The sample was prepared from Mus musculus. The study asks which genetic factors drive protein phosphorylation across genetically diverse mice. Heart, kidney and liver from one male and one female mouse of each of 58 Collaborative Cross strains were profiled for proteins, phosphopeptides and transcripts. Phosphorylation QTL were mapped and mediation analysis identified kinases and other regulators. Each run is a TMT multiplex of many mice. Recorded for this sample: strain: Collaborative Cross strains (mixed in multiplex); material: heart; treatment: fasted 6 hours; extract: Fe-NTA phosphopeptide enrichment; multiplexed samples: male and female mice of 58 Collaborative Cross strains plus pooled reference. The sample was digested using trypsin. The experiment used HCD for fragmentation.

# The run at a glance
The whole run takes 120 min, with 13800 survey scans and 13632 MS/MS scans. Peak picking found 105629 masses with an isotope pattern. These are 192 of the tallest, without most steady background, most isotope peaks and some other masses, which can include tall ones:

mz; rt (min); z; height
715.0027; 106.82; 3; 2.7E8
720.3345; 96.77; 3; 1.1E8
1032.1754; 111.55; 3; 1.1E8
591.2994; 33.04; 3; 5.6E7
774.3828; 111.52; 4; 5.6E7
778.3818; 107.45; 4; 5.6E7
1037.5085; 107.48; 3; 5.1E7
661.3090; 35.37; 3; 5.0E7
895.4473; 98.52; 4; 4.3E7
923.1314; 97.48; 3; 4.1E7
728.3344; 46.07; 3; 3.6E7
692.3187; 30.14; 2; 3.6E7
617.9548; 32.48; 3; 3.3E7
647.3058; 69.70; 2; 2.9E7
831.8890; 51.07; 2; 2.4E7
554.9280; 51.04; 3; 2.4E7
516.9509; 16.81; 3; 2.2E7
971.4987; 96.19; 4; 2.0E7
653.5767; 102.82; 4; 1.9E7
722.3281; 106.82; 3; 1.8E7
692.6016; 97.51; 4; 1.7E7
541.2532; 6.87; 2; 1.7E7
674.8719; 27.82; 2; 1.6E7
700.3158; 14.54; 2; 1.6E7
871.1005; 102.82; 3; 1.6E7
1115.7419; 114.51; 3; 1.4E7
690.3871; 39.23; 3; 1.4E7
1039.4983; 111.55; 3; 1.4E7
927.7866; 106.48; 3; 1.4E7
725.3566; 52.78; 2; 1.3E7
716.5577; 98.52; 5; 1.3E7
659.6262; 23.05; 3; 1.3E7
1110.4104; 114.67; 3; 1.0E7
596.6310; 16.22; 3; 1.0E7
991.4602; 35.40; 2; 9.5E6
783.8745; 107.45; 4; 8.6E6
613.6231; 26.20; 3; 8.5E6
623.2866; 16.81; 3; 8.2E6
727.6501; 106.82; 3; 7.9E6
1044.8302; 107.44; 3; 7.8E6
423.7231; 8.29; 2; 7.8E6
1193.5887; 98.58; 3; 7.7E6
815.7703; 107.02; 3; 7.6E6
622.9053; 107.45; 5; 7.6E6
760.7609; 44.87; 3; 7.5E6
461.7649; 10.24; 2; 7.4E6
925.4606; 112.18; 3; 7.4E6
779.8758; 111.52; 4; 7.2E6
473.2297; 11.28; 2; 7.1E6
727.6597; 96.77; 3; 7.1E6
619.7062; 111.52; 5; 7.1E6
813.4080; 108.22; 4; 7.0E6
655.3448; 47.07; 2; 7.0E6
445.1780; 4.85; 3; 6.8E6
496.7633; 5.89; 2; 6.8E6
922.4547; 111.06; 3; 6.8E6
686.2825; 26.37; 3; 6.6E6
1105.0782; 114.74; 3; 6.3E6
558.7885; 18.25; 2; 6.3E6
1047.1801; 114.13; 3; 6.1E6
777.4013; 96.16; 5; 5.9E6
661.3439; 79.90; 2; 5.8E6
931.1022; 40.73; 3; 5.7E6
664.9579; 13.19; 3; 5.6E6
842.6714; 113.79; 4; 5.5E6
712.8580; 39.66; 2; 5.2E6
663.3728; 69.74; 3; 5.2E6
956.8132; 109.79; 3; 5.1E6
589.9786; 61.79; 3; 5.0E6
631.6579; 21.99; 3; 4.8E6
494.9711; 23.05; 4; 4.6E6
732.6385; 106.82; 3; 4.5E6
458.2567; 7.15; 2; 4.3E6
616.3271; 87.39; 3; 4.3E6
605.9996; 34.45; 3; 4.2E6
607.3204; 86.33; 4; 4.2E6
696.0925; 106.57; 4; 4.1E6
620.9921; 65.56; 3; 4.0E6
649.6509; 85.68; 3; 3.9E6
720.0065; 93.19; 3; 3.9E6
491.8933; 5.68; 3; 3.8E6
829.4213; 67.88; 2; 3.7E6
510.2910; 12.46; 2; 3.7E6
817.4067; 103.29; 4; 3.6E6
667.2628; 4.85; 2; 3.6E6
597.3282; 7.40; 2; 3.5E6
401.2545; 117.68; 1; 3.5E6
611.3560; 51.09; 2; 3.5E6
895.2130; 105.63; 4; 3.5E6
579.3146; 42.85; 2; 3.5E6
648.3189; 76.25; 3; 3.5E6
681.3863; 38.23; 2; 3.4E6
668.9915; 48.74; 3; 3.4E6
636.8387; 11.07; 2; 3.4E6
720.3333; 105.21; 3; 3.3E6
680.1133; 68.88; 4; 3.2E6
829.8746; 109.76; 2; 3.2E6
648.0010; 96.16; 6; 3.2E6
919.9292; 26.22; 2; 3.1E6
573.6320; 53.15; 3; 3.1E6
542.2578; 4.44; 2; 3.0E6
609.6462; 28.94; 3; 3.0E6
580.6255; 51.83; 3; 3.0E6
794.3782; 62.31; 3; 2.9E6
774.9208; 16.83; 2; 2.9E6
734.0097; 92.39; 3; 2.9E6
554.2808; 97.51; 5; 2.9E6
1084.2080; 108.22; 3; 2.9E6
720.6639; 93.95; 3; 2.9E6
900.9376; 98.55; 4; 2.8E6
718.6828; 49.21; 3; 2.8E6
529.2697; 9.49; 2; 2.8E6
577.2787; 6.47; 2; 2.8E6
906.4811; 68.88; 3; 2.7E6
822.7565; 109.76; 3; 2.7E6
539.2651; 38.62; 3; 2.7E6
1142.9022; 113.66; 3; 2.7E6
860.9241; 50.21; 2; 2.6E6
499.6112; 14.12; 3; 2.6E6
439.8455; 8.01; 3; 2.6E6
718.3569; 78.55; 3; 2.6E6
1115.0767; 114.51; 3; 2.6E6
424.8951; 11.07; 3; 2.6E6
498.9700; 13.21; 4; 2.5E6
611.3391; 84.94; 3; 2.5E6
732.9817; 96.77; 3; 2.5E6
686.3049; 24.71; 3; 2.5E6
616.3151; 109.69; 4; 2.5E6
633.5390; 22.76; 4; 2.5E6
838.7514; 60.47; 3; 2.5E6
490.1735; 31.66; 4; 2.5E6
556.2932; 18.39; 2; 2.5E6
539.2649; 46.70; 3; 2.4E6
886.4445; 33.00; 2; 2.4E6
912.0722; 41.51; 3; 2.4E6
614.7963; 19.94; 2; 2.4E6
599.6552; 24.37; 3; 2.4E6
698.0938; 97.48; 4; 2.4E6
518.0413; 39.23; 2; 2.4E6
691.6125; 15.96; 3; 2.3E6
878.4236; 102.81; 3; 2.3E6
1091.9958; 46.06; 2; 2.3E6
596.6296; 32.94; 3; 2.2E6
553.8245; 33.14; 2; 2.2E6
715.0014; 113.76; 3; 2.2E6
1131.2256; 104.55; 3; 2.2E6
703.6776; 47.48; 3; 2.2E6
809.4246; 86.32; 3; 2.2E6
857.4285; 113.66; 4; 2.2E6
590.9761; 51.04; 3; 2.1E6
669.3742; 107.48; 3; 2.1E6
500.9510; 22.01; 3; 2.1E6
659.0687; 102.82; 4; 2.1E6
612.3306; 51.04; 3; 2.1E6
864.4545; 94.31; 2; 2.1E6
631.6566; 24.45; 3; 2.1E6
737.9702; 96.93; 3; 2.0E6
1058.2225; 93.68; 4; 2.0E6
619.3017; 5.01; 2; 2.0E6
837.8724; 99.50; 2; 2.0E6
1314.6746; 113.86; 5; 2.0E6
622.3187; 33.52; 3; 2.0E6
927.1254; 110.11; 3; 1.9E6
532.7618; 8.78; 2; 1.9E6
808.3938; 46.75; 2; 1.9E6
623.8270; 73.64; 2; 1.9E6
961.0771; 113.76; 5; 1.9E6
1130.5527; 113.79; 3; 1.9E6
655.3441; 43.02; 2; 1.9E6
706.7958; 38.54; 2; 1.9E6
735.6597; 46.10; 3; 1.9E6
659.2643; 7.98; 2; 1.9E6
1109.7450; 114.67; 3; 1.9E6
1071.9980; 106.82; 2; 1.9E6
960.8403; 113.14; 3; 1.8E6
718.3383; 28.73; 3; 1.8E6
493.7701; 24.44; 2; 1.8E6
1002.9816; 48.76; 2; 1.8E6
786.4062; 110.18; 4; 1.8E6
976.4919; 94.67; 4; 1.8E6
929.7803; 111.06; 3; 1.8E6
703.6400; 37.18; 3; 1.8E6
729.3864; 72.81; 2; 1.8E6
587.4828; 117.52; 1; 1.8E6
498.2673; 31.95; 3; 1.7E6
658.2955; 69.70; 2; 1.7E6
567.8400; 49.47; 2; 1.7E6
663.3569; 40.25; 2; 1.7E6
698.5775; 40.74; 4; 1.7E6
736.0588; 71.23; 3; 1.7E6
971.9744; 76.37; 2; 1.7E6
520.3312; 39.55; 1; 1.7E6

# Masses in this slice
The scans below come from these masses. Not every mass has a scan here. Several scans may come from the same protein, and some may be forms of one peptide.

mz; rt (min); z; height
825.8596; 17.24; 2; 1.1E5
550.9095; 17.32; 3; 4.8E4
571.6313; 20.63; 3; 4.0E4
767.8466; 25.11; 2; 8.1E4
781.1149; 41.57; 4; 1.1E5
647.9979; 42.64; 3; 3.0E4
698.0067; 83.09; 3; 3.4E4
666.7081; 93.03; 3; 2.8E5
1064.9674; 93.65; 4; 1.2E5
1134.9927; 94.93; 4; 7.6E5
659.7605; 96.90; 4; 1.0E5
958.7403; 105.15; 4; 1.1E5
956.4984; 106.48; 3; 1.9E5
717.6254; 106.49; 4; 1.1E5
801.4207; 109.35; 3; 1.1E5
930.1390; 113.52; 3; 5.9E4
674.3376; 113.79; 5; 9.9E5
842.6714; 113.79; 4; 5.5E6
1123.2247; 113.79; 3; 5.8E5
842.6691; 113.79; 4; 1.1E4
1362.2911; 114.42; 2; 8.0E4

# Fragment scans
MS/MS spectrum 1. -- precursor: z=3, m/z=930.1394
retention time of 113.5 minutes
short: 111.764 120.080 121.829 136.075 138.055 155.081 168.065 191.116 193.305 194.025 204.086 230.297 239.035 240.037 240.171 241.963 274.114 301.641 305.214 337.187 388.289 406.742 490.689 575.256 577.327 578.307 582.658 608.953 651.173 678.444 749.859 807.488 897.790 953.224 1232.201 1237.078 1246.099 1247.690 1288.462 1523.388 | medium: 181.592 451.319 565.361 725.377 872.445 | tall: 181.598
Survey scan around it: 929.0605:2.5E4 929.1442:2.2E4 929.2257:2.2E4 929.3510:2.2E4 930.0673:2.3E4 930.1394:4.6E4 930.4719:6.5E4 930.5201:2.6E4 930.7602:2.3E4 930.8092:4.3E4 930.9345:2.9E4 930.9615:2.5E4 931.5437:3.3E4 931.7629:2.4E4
Match: [+304.2071]-SADFFPGLSAFLS[+79.9663]QEEINK[+304.2071] 50%; else [+304.2071]-SADFFPGLS[+79.9663]AFLSQEEINK[+304.2071] 40%
Too few site-determining ions to place the modification firmly.
Protein: Palladin (Palld, Q9ET54)
Ion assignments (first sequence): y1 (451.319), y2 (565.361), y3 (678.444), y4 (807.488), b3 (578.307), b4 (725.377), b5 (872.445), imm F (120.080), tag ion (305.214)

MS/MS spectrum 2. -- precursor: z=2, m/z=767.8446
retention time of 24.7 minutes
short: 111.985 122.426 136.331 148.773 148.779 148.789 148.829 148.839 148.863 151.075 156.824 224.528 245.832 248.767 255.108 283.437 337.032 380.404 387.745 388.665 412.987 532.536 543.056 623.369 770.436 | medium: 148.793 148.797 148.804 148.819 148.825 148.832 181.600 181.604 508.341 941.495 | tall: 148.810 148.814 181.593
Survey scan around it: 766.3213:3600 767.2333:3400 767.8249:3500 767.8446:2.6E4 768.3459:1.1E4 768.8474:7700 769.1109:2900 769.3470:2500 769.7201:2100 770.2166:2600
Match: [+42.0106]-AANS[+79.9663]QGNFDGK[+304.2071] 90%
Protein: FUN14 domain-containing protein 2 (Fundc2, Q9D6K8)
Ion assignments: y2 (508.341), y3 (623.369), y4 (770.436), y6 (941.495)

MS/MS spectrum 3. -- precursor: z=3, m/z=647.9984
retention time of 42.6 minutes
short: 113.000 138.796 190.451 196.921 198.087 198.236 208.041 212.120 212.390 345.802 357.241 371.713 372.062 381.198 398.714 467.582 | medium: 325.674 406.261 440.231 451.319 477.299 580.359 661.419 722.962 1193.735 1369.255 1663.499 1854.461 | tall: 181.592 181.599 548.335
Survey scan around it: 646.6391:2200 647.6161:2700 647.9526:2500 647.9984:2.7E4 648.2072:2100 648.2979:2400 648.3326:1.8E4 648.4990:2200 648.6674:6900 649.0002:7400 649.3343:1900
Match: [+304.2071]-TAALQSATS[+79.9663]M[+15.9949]EK[+304.2071] 55%; else [+304.2071]-TAALQS[+79.9663]ATSM[+15.9949]EK[+304.2071] 30%; else [+304.2071]-TAALQSAT[+79.9663]SM[+15.9949]EK[+304.2071] 10%
Too few site-determining ions to place the modification firmly.
Protein: Dystrophin (Dmd, P11531)
Ion assignments (first sequence): y1 (451.319), y2 (580.359), b1 (406.261), b2 (477.299), b3 (548.335), b4 (661.419), y4-H3PO4++ (398.714)

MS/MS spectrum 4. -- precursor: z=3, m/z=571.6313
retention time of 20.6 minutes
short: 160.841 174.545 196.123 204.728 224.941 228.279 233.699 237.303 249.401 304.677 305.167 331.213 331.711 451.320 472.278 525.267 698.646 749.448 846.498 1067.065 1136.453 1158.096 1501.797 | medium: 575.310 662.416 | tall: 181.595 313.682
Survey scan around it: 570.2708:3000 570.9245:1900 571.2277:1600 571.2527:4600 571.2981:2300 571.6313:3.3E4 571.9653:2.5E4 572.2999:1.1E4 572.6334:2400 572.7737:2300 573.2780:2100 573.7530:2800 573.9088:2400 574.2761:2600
Match: [+304.2071]-NSS[+79.9663]PPPSPNK[+304.2071] 75%; else [+304.2071]-NS[+79.9663]SPPPSPNK[+304.2071] 20%
Too few site-determining ions to place the modification firmly.
Protein: ATPase, Ca++ transporting, plasma membrane 1 (Atp2b1, A0A1W2P772)
Ion assignments (first sequence): y1 (451.320), y3 (662.416), y3++ (331.711), y4 (749.448), y5 (846.498), y6++ (472.278), b3-H3PO4 (575.310)

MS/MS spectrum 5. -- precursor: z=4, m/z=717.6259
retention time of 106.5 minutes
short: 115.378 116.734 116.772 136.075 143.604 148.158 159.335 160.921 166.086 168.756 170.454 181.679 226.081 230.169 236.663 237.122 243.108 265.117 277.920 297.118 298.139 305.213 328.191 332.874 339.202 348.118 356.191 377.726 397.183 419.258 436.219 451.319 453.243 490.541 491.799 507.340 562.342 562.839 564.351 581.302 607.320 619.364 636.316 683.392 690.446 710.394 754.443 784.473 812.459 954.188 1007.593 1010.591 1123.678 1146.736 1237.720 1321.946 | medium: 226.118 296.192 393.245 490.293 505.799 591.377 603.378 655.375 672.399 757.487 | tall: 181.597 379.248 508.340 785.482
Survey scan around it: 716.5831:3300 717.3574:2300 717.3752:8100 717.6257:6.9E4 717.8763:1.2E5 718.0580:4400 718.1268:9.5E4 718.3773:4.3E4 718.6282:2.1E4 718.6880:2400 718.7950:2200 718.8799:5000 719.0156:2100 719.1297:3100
Match: [+304.2071]-NAIS[+79.9663]LPQLNQATYDSLVM[+15.9949]GK[+304.2071] 99%
Protein: Cdc42 effector protein 1 (Cdc42ep1, Q91W92)
Ion assignments: y1 (451.319), y2 (508.340), y3 (655.375), y3++ (328.191), y4 (754.443), y4++ (377.726), b1 (419.258), b2 (490.293), b3 (603.378), y3-CH4SO (591.377), y3-CH4SO++ (296.192), y4-CH4SO (690.446), b4-H3PO4 (672.399), b5-H3PO4 (785.482), b7-H3PO4 (1010.591), b8-H3PO4 (1123.678), b9-H3PO4 (1237.720), internal LPQ (339.202), internal QLN (356.191), internal PQLN (453.243), internal PQLNQ (581.302), imm Y (136.075), tag ion (305.213)

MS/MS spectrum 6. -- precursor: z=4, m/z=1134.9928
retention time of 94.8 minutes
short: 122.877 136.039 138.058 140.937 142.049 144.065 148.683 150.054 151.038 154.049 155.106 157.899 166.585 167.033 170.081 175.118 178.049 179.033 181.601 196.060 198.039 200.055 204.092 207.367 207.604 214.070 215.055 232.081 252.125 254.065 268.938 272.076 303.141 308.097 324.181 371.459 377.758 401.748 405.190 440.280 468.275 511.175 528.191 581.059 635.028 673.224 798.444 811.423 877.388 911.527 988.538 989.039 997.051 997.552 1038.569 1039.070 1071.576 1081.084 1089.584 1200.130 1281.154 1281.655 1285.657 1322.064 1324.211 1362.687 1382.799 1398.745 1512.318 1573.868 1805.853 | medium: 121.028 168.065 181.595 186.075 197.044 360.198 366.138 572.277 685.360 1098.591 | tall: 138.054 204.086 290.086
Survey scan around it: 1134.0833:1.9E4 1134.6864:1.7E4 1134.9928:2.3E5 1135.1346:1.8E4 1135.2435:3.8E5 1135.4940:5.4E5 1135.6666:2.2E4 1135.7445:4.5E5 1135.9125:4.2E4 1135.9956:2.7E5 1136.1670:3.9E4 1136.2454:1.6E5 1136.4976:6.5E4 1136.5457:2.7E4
Match: [+304.2071]-YTGN[+2543.8526]ASALLILPDQGR 90%
Protein: Serine protease inhibitor A3K (Serpina3k, P07759)
Ion assignments: y1 (175.118), y3 (360.198), y5 (572.277), y6 (685.360), y7 (798.444), y8 (911.527), b1 (468.275), b5 (811.423), a1 (440.280), HexNAc fragment (138.054), HexNAc fragment (144.065), HexNAc-2H2O (168.065), HexNAc-H2O (186.075), HexNAc (204.086), NeuGc-H2O (290.086), NeuGc (308.097), HexHexNAc (366.138), Hex2HexNAc (528.191), Y0++ (997.051), Y1++ (1098.591), Y2++ (1200.130), Y3++ (1281.154), Y0++ isotope (997.552), Y3++ isotope (1281.655)

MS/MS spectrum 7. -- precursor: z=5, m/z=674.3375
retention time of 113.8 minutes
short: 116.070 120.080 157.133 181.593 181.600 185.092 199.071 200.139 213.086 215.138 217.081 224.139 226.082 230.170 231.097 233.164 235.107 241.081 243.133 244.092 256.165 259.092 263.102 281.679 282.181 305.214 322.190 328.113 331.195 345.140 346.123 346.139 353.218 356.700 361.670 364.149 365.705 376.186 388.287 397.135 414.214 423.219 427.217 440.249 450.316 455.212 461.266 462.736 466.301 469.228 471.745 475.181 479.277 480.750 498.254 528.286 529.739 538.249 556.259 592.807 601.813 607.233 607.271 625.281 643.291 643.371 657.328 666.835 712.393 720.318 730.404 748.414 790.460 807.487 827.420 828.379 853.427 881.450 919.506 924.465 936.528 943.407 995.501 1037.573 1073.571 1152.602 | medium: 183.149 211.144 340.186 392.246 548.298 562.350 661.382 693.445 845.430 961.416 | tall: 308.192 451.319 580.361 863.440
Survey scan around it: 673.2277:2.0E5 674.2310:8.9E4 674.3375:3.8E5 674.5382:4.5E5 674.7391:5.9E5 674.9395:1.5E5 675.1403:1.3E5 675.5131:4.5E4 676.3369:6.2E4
Match: [+304.2071]-SSS[+79.9663]LSDPLEESSPIAAIFDTENLEK[+304.2071] 90%; else [+304.2071]-SS[+79.9663]SLSDPLEESSPIAAIFDTENLEK[+304.2071] 5%
Too few site-determining ions to place the modification firmly.
Protein: Desmoplakin (Dsp, E9Q557)
Ion assignments (first sequence): y1 (451.319), y2 (580.361), y3 (693.445), y4 (807.487), y5 (936.528), y6 (1037.573), y7 (1152.602), b1 (392.246), b2 (479.277), b6 (961.416), y2-H2O (562.350), y2-H2O++ (281.679), y4-NH3 (790.460), y5-NH3 (919.506), b2-H2O (461.266), b3-H3PO4 (548.298), b4-H3PO4 (661.382), b5-H3PO4 (748.414), b5-H2O (828.379), b6-H3PO4 (863.440), b6-H2O (943.407), b8-H3PO4 (1073.571), internal PL-CO (183.149), internal SP (185.092), internal ES-H2O (199.071), internal PL (211.144), internal DP (213.086), internal LE-CO (215.138), internal ES (217.081), internal EN-H2O (226.082), internal TE (231.097), internal FD-CO (235.107), internal EE-H2O (241.081), internal LE (243.133), internal EN (244.092), internal IAA (256.165), internal EE (259.092), internal FD (263.102), internal PIA (282.181), internal EES-H2O (328.113), internal PLE (340.186), internal TEN (345.140), internal EES (346.123), internal FDT-H2O (346.139), internal PIAA (353.218), internal FDT (364.149), internal IFD (376.186), internal DPLE (455.212), internal PIAAI (466.301), internal PLEE (469.228), internal PLEES (556.259), internal PLEESS (643.291), imm F (120.080), tag ion (305.214)

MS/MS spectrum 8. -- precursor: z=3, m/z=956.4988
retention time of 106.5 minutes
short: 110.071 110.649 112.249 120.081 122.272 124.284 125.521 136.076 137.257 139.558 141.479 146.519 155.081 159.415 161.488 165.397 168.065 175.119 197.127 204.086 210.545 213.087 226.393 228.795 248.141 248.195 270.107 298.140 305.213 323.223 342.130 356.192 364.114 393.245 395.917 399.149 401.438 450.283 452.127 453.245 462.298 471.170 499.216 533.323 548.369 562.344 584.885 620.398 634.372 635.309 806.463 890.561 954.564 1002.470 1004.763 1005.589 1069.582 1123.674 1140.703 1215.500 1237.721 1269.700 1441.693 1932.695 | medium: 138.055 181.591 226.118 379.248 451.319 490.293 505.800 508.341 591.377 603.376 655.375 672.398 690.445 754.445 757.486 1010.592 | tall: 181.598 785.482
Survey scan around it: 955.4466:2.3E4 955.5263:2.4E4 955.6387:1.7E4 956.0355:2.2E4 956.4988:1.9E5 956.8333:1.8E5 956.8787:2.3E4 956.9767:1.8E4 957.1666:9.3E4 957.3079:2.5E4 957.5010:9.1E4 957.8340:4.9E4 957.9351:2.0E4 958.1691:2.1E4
Same neutral mass as scan 5, at another charge and at about the same time. Shared peaks include that scan's b2, b3, y1, y2, y3 and y4.
Match: [+304.2071]-NAIS[+79.9663]LPQLNQATYDSLVM[+15.9949]GK[+304.2071] 99%
Protein: Cdc42 effector protein 1 (Cdc42ep1, Q91W92)
Ion assignments: y1 (451.319), y2 (508.341), y3 (655.375), y4 (754.445), y6 (954.564), y7 (1069.582), b2 (490.293), b3 (603.376), y3-CH4SO (591.377), y4-CH4SO (690.445), y6-CH4SO (890.561), y7-CH4SO (1005.589), y9-CH4SO (1269.700), b4-H3PO4 (672.398), b5-H3PO4 (785.482), b7-H3PO4 (1010.592), b8-H3PO4 (1123.674), b9-H3PO4 (1237.721), a2 (462.298), internal QLN (356.192), internal PQLN (453.245), imm Y (136.076), tag ion (305.213)

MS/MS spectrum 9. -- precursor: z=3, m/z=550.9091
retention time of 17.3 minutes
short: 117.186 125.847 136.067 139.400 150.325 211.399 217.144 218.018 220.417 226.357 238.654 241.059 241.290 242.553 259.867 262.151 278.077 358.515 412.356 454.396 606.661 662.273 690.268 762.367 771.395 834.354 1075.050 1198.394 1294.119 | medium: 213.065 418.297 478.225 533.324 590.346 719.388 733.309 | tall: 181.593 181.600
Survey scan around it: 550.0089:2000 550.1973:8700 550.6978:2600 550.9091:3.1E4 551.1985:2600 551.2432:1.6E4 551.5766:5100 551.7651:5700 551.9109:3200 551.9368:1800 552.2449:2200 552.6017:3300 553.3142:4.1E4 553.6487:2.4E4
Match: [+304.2071]-LDGETAS[+79.9663]DSESR 98%
Protein: Phosphatidate cytidylyltransferase 2 (Cds2, Q99L43)
Ion assignments: y2 (262.151), y4 (478.225), b1 (418.297), b2 (533.324), b3 (590.346), b4 (719.388), y6-H3PO4 (662.273), y7-H3PO4 (733.309), y8-H3PO4 (834.354)

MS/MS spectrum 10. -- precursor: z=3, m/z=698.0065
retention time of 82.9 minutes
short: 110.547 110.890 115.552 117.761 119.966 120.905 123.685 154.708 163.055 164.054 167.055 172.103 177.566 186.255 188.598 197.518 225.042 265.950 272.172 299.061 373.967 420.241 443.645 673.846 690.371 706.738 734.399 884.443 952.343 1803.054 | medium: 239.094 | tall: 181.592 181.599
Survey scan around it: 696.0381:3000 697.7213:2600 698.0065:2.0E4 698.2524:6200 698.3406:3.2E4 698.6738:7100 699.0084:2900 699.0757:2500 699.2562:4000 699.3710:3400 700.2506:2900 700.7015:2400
Match: [+304.2071]-DVTNLTVGGFTPM[+15.9949]S[+79.9663]PR 40%; else [+304.2071]-DVTNLTVGGFT[+79.9663]PM[+15.9949]SPR 15%; else something else 45%
Too few site-determining ions to place the modification firmly.
Protein: Transcription elongation factor SPT5 (Supt5h, O55201), if the peptide is right
Ion assignments (first sequence): y2 (272.172), b1 (420.241), b4 (734.399)

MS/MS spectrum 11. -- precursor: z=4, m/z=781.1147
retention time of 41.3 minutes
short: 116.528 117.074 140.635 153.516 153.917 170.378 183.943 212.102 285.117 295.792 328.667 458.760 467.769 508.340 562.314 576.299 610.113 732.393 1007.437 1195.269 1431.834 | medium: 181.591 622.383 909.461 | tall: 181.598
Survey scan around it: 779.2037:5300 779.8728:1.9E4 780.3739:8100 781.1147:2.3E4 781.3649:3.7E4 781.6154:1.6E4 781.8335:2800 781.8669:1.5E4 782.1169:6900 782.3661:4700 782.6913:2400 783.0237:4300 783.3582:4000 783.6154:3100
Match: [+304.2071]-TS[+79.9663]SFAEPGGGGGGGGGGPGGSASGPGGTGGGK[+304.2071] 25%; else [+304.2071]-TSS[+79.9663]FAEPGGGGGGGGGGPGGSASGPGGTGGGK[+304.2071] 25%; else [+304.2071]-T[+79.9663]SSFAEPGGGGGGGGGGPGGSASGPGGTGGGK[+304.2071] 10%; else something else 40%
Too few site-determining ions to place the modification firmly.
Protein: Glycogen synthase kinase-3 alpha (Gsk3a, Q2NL51), if the peptide is right
Ion assignments (first sequence): y2 (508.340), y4 (622.383), y8++ (467.769), b6 (1007.437), y8-H2O++ (458.760), b3-H3PO4 (562.314), b6-H3PO4 (909.461), internal PGG (212.102)

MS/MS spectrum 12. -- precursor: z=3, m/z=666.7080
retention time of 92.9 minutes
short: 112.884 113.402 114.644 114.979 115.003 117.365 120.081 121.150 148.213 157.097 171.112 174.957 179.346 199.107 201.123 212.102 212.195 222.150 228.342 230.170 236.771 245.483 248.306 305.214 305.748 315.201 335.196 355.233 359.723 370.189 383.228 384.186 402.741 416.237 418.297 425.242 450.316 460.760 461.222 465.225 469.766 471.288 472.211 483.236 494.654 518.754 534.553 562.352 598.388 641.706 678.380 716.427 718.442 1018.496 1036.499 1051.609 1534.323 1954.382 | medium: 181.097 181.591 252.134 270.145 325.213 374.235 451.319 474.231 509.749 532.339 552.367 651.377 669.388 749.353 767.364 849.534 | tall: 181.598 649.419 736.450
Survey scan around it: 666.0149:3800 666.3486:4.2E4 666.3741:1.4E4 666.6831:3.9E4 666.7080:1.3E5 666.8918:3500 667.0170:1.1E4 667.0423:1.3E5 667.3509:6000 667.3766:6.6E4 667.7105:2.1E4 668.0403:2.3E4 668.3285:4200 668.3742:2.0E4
Match: [+304.2071]-S[+79.9663]PPTPTALLSPTK[+304.2071] 99%
Protein: Palladin (Palld, Q9ET54)
Ion assignments: y1 (451.319), y2 (552.367), y3 (649.419), y3++ (325.213), y4 (736.450), y5 (849.534), b1 (472.211), b4 (767.364), b7 (1036.499), y4-H2O (718.442), y4-H2O++ (359.723), b2-H3PO4 (471.288), b4-H3PO4 (669.388), b4-H2O (749.353), b7-H2O (1018.496), b8-H3PO4 (1051.609), internal PT-CO (171.112), internal PT-H2O (181.097), internal PT (199.107), internal LS (201.123), internal PTA-H2O (252.134), internal PTA (270.145), internal PTAL (383.228), tag ion (305.214)

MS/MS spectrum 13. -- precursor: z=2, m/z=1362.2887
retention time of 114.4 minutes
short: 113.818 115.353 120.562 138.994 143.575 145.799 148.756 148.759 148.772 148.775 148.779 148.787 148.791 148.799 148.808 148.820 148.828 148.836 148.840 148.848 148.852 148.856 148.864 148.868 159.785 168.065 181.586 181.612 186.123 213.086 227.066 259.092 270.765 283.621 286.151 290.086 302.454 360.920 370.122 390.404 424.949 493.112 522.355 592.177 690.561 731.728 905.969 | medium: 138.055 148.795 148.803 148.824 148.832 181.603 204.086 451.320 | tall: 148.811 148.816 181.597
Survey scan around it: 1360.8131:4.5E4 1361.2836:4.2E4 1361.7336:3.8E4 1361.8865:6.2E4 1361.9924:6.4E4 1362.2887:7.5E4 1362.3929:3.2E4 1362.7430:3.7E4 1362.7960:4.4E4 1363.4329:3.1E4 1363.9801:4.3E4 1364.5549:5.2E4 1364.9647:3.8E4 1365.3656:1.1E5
Match: no peptide assigned

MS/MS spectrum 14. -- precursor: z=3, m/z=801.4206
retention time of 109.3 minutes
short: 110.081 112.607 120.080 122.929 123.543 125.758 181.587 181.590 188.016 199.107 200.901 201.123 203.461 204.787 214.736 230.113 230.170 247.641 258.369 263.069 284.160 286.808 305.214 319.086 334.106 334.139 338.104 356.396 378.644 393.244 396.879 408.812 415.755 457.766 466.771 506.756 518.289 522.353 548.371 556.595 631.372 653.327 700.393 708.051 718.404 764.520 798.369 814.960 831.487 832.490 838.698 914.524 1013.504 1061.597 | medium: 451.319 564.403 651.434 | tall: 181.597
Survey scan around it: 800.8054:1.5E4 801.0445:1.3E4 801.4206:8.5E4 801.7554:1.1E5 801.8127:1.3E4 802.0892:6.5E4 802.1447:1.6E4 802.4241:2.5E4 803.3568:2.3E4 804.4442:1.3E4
Match: [+304.2071]-SGS[+79.9663]LSLTQFADM[+15.9949]ISLK[+304.2071] 75%; else [+304.2071]-S[+79.9663]GSLSLTQFADM[+15.9949]ISLK[+304.2071] 20%
Too few site-determining ions to place the modification firmly.
Protein: Desmoplakin (Dsp, E9Q557)
Ion assignments (first sequence): y1 (451.319), y2 (564.403), y3 (651.434), y4 (764.520), b3-H3PO4 (518.289), b4-H3PO4 (631.372), b5-H3PO4 (718.404), b5-H2O (798.369), b6-H3PO4 (831.487), internal ADM[+15.9949] (334.106), internal FAD (334.139), imm F (120.080), tag ion (305.214)

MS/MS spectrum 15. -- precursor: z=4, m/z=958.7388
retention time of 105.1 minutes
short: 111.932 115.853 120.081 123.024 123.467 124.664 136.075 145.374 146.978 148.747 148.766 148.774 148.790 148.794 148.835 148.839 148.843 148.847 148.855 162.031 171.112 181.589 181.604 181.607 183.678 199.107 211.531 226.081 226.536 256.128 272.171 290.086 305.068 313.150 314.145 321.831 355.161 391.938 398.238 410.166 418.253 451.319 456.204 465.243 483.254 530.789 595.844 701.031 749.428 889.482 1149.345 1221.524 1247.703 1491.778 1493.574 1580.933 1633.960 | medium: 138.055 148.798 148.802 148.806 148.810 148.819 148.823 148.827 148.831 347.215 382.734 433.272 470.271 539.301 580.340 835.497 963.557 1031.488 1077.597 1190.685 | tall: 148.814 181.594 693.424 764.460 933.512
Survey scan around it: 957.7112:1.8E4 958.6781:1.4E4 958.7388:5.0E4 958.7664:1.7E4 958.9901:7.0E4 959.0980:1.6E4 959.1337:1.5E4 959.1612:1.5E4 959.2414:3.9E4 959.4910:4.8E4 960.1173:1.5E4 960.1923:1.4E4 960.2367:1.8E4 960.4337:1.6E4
Match: [+304.2071]-QFIAAQNLGPASGLPTPTSSPSSSSLPSPLS[+79.9663]PTPR 80%; else [+304.2071]-QFIAAQNLGPASGLPTPTSSPSSSSLPS[+79.9663]PLSPTPR 10%
Too few site-determining ions to place the modification firmly.
Protein: Palladin (Palld, Q9ET54)
Ion assignments (first sequence): y2 (272.171), y4 (470.271), y9 (1031.488), b1 (433.272), b2 (580.340), b3 (693.424), b4 (764.460), b5 (835.497), b6 (963.557), b7 (1077.597), b8 (1190.685), b9 (1247.703), y7-H3PO4 (749.428), y9-H3PO4 (933.512), y15-H3PO4 (1491.778), internal PAS (256.128), internal GPAS (313.150), internal AQN (314.145), imm F (120.081)

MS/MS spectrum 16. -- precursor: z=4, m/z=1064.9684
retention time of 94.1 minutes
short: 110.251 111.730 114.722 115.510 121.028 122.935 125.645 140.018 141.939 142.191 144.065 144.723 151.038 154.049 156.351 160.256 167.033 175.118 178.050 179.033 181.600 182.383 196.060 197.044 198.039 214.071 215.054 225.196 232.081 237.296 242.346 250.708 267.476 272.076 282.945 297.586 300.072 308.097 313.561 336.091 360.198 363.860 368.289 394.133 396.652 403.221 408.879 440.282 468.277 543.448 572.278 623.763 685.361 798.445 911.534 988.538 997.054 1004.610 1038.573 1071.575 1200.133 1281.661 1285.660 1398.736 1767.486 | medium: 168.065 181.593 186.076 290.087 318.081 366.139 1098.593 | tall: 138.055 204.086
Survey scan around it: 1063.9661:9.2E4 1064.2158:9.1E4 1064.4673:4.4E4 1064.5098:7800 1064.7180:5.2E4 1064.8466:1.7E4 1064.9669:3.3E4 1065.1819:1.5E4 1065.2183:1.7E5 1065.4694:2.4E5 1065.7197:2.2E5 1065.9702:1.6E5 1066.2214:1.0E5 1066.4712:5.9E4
Match: [+304.2071]-YTGNASALLILPDQGR, glycosylated (about 2262 Da of glycan, composition uncertain), taking the precursor as the M+2 isotope peak 90%
Protein: Serine protease inhibitor A3K (Serpina3k, P07759)
Ion assignments: y1 (175.118), y3 (360.198), y5 (572.278), y6 (685.361), y7 (798.445), y8 (911.534), b1 (468.277), a1 (440.282), HexNAc fragment (138.055), HexNAc fragment (144.065), HexNAc-2H2O (168.065), HexNAc-H2O (186.076), HexNAc (204.086), NeuGc-H2O (290.087), NeuGc (308.097), HexHexNAc (366.139), Y0++ (997.054), Y1++ (1098.593), Y2++ (1200.133)

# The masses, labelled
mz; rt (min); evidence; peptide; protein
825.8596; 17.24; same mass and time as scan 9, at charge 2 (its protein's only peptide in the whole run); [+304.2071]-LDGETAS[+79.9663]DSESR; Cds2 (rests on one peptide)
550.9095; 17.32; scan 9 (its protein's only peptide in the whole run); [+304.2071]-LDGETAS[+79.9663]DSESR; Cds2 (rests on one peptide)
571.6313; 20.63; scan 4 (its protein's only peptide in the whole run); [+304.2071]-NSS[+79.9663]PPPSPNK[+304.2071] (site uncertain); Atp2b1 (rests on one peptide)
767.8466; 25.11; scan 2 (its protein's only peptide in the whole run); [+42.0106]-AANS[+79.9663]QGNFDGK[+304.2071]; Fundc2 (rests on one peptide)
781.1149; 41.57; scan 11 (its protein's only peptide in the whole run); [+304.2071]-TS[+79.9663]SFAEPGGGGGGGGGGPGGSASGPGGTGGGK[+304.2071] (only a guess); Gsk3a, if the peptide is right (rests on one peptide)
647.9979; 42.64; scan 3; [+304.2071]-TAALQSATS[+79.9663]M[+15.9949]EK[+304.2071] (site uncertain); Dmd
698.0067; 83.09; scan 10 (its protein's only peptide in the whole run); [+304.2071]-DVTNLTVGGFTPM[+15.9949]S[+79.9663]PR (only a guess); Supt5h, if the peptide is right (rests on one peptide)
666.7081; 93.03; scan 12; [+304.2071]-S[+79.9663]PPTPTALLSPTK[+304.2071]; Palld
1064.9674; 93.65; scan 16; [+304.2071]-YTGNASALLILPDQGR carrying about 2262 Da of N-glycan of unsettled composition, taking the precursor as the M+2 isotope peak; Serpina3k
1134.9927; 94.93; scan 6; [+304.2071]-YTGN[+2543.8526]ASALLILPDQGR; Serpina3k
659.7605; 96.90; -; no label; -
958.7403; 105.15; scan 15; [+304.2071]-QFIAAQNLGPASGLPTPTSSPSSSSLPSPLS[+79.9663]PTPR (site uncertain); Palld
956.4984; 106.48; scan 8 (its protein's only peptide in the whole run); [+304.2071]-NAIS[+79.9663]LPQLNQATYDSLVM[+15.9949]GK[+304.2071]; Cdc42ep1 (rests on one peptide)
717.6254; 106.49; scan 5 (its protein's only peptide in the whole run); [+304.2071]-NAIS[+79.9663]LPQLNQATYDSLVM[+15.9949]GK[+304.2071]; Cdc42ep1 (rests on one peptide)
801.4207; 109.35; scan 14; [+304.2071]-SGS[+79.9663]LSLTQFADM[+15.9949]ISLK[+304.2071] (site uncertain); Dsp
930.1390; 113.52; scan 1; [+304.2071]-SADFFPGLSAFLS[+79.9663]QEEINK[+304.2071] (site uncertain); Palld
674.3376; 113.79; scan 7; [+304.2071]-SSS[+79.9663]LSDPLEESSPIAAIFDTENLEK[+304.2071] (site uncertain); Dsp
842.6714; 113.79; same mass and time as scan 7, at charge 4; [+304.2071]-SSS[+79.9663]LSDPLEESSPIAAIFDTENLEK[+304.2071] (site uncertain); Dsp
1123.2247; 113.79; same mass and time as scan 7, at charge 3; [+304.2071]-SSS[+79.9663]LSDPLEESSPIAAIFDTENLEK[+304.2071] (site uncertain); Dsp
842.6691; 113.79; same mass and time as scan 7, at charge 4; [+304.2071]-SSS[+79.9663]LSDPLEESSPIAAIFDTENLEK[+304.2071] (site uncertain); Dsp
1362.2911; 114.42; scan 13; no label; -

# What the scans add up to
- Scans 1, 12 and 15: 3 peptides of Palladin (Palld, Q9ET54). These scans cover residues 23-41, 639-651 and 752-786 of its 1408 residues.
- Scans 7 and 14: 2 peptides of Desmoplakin (Dsp, E9Q557). These scans cover residues 2561-2576 and 2618-2642 of its 2883 residues.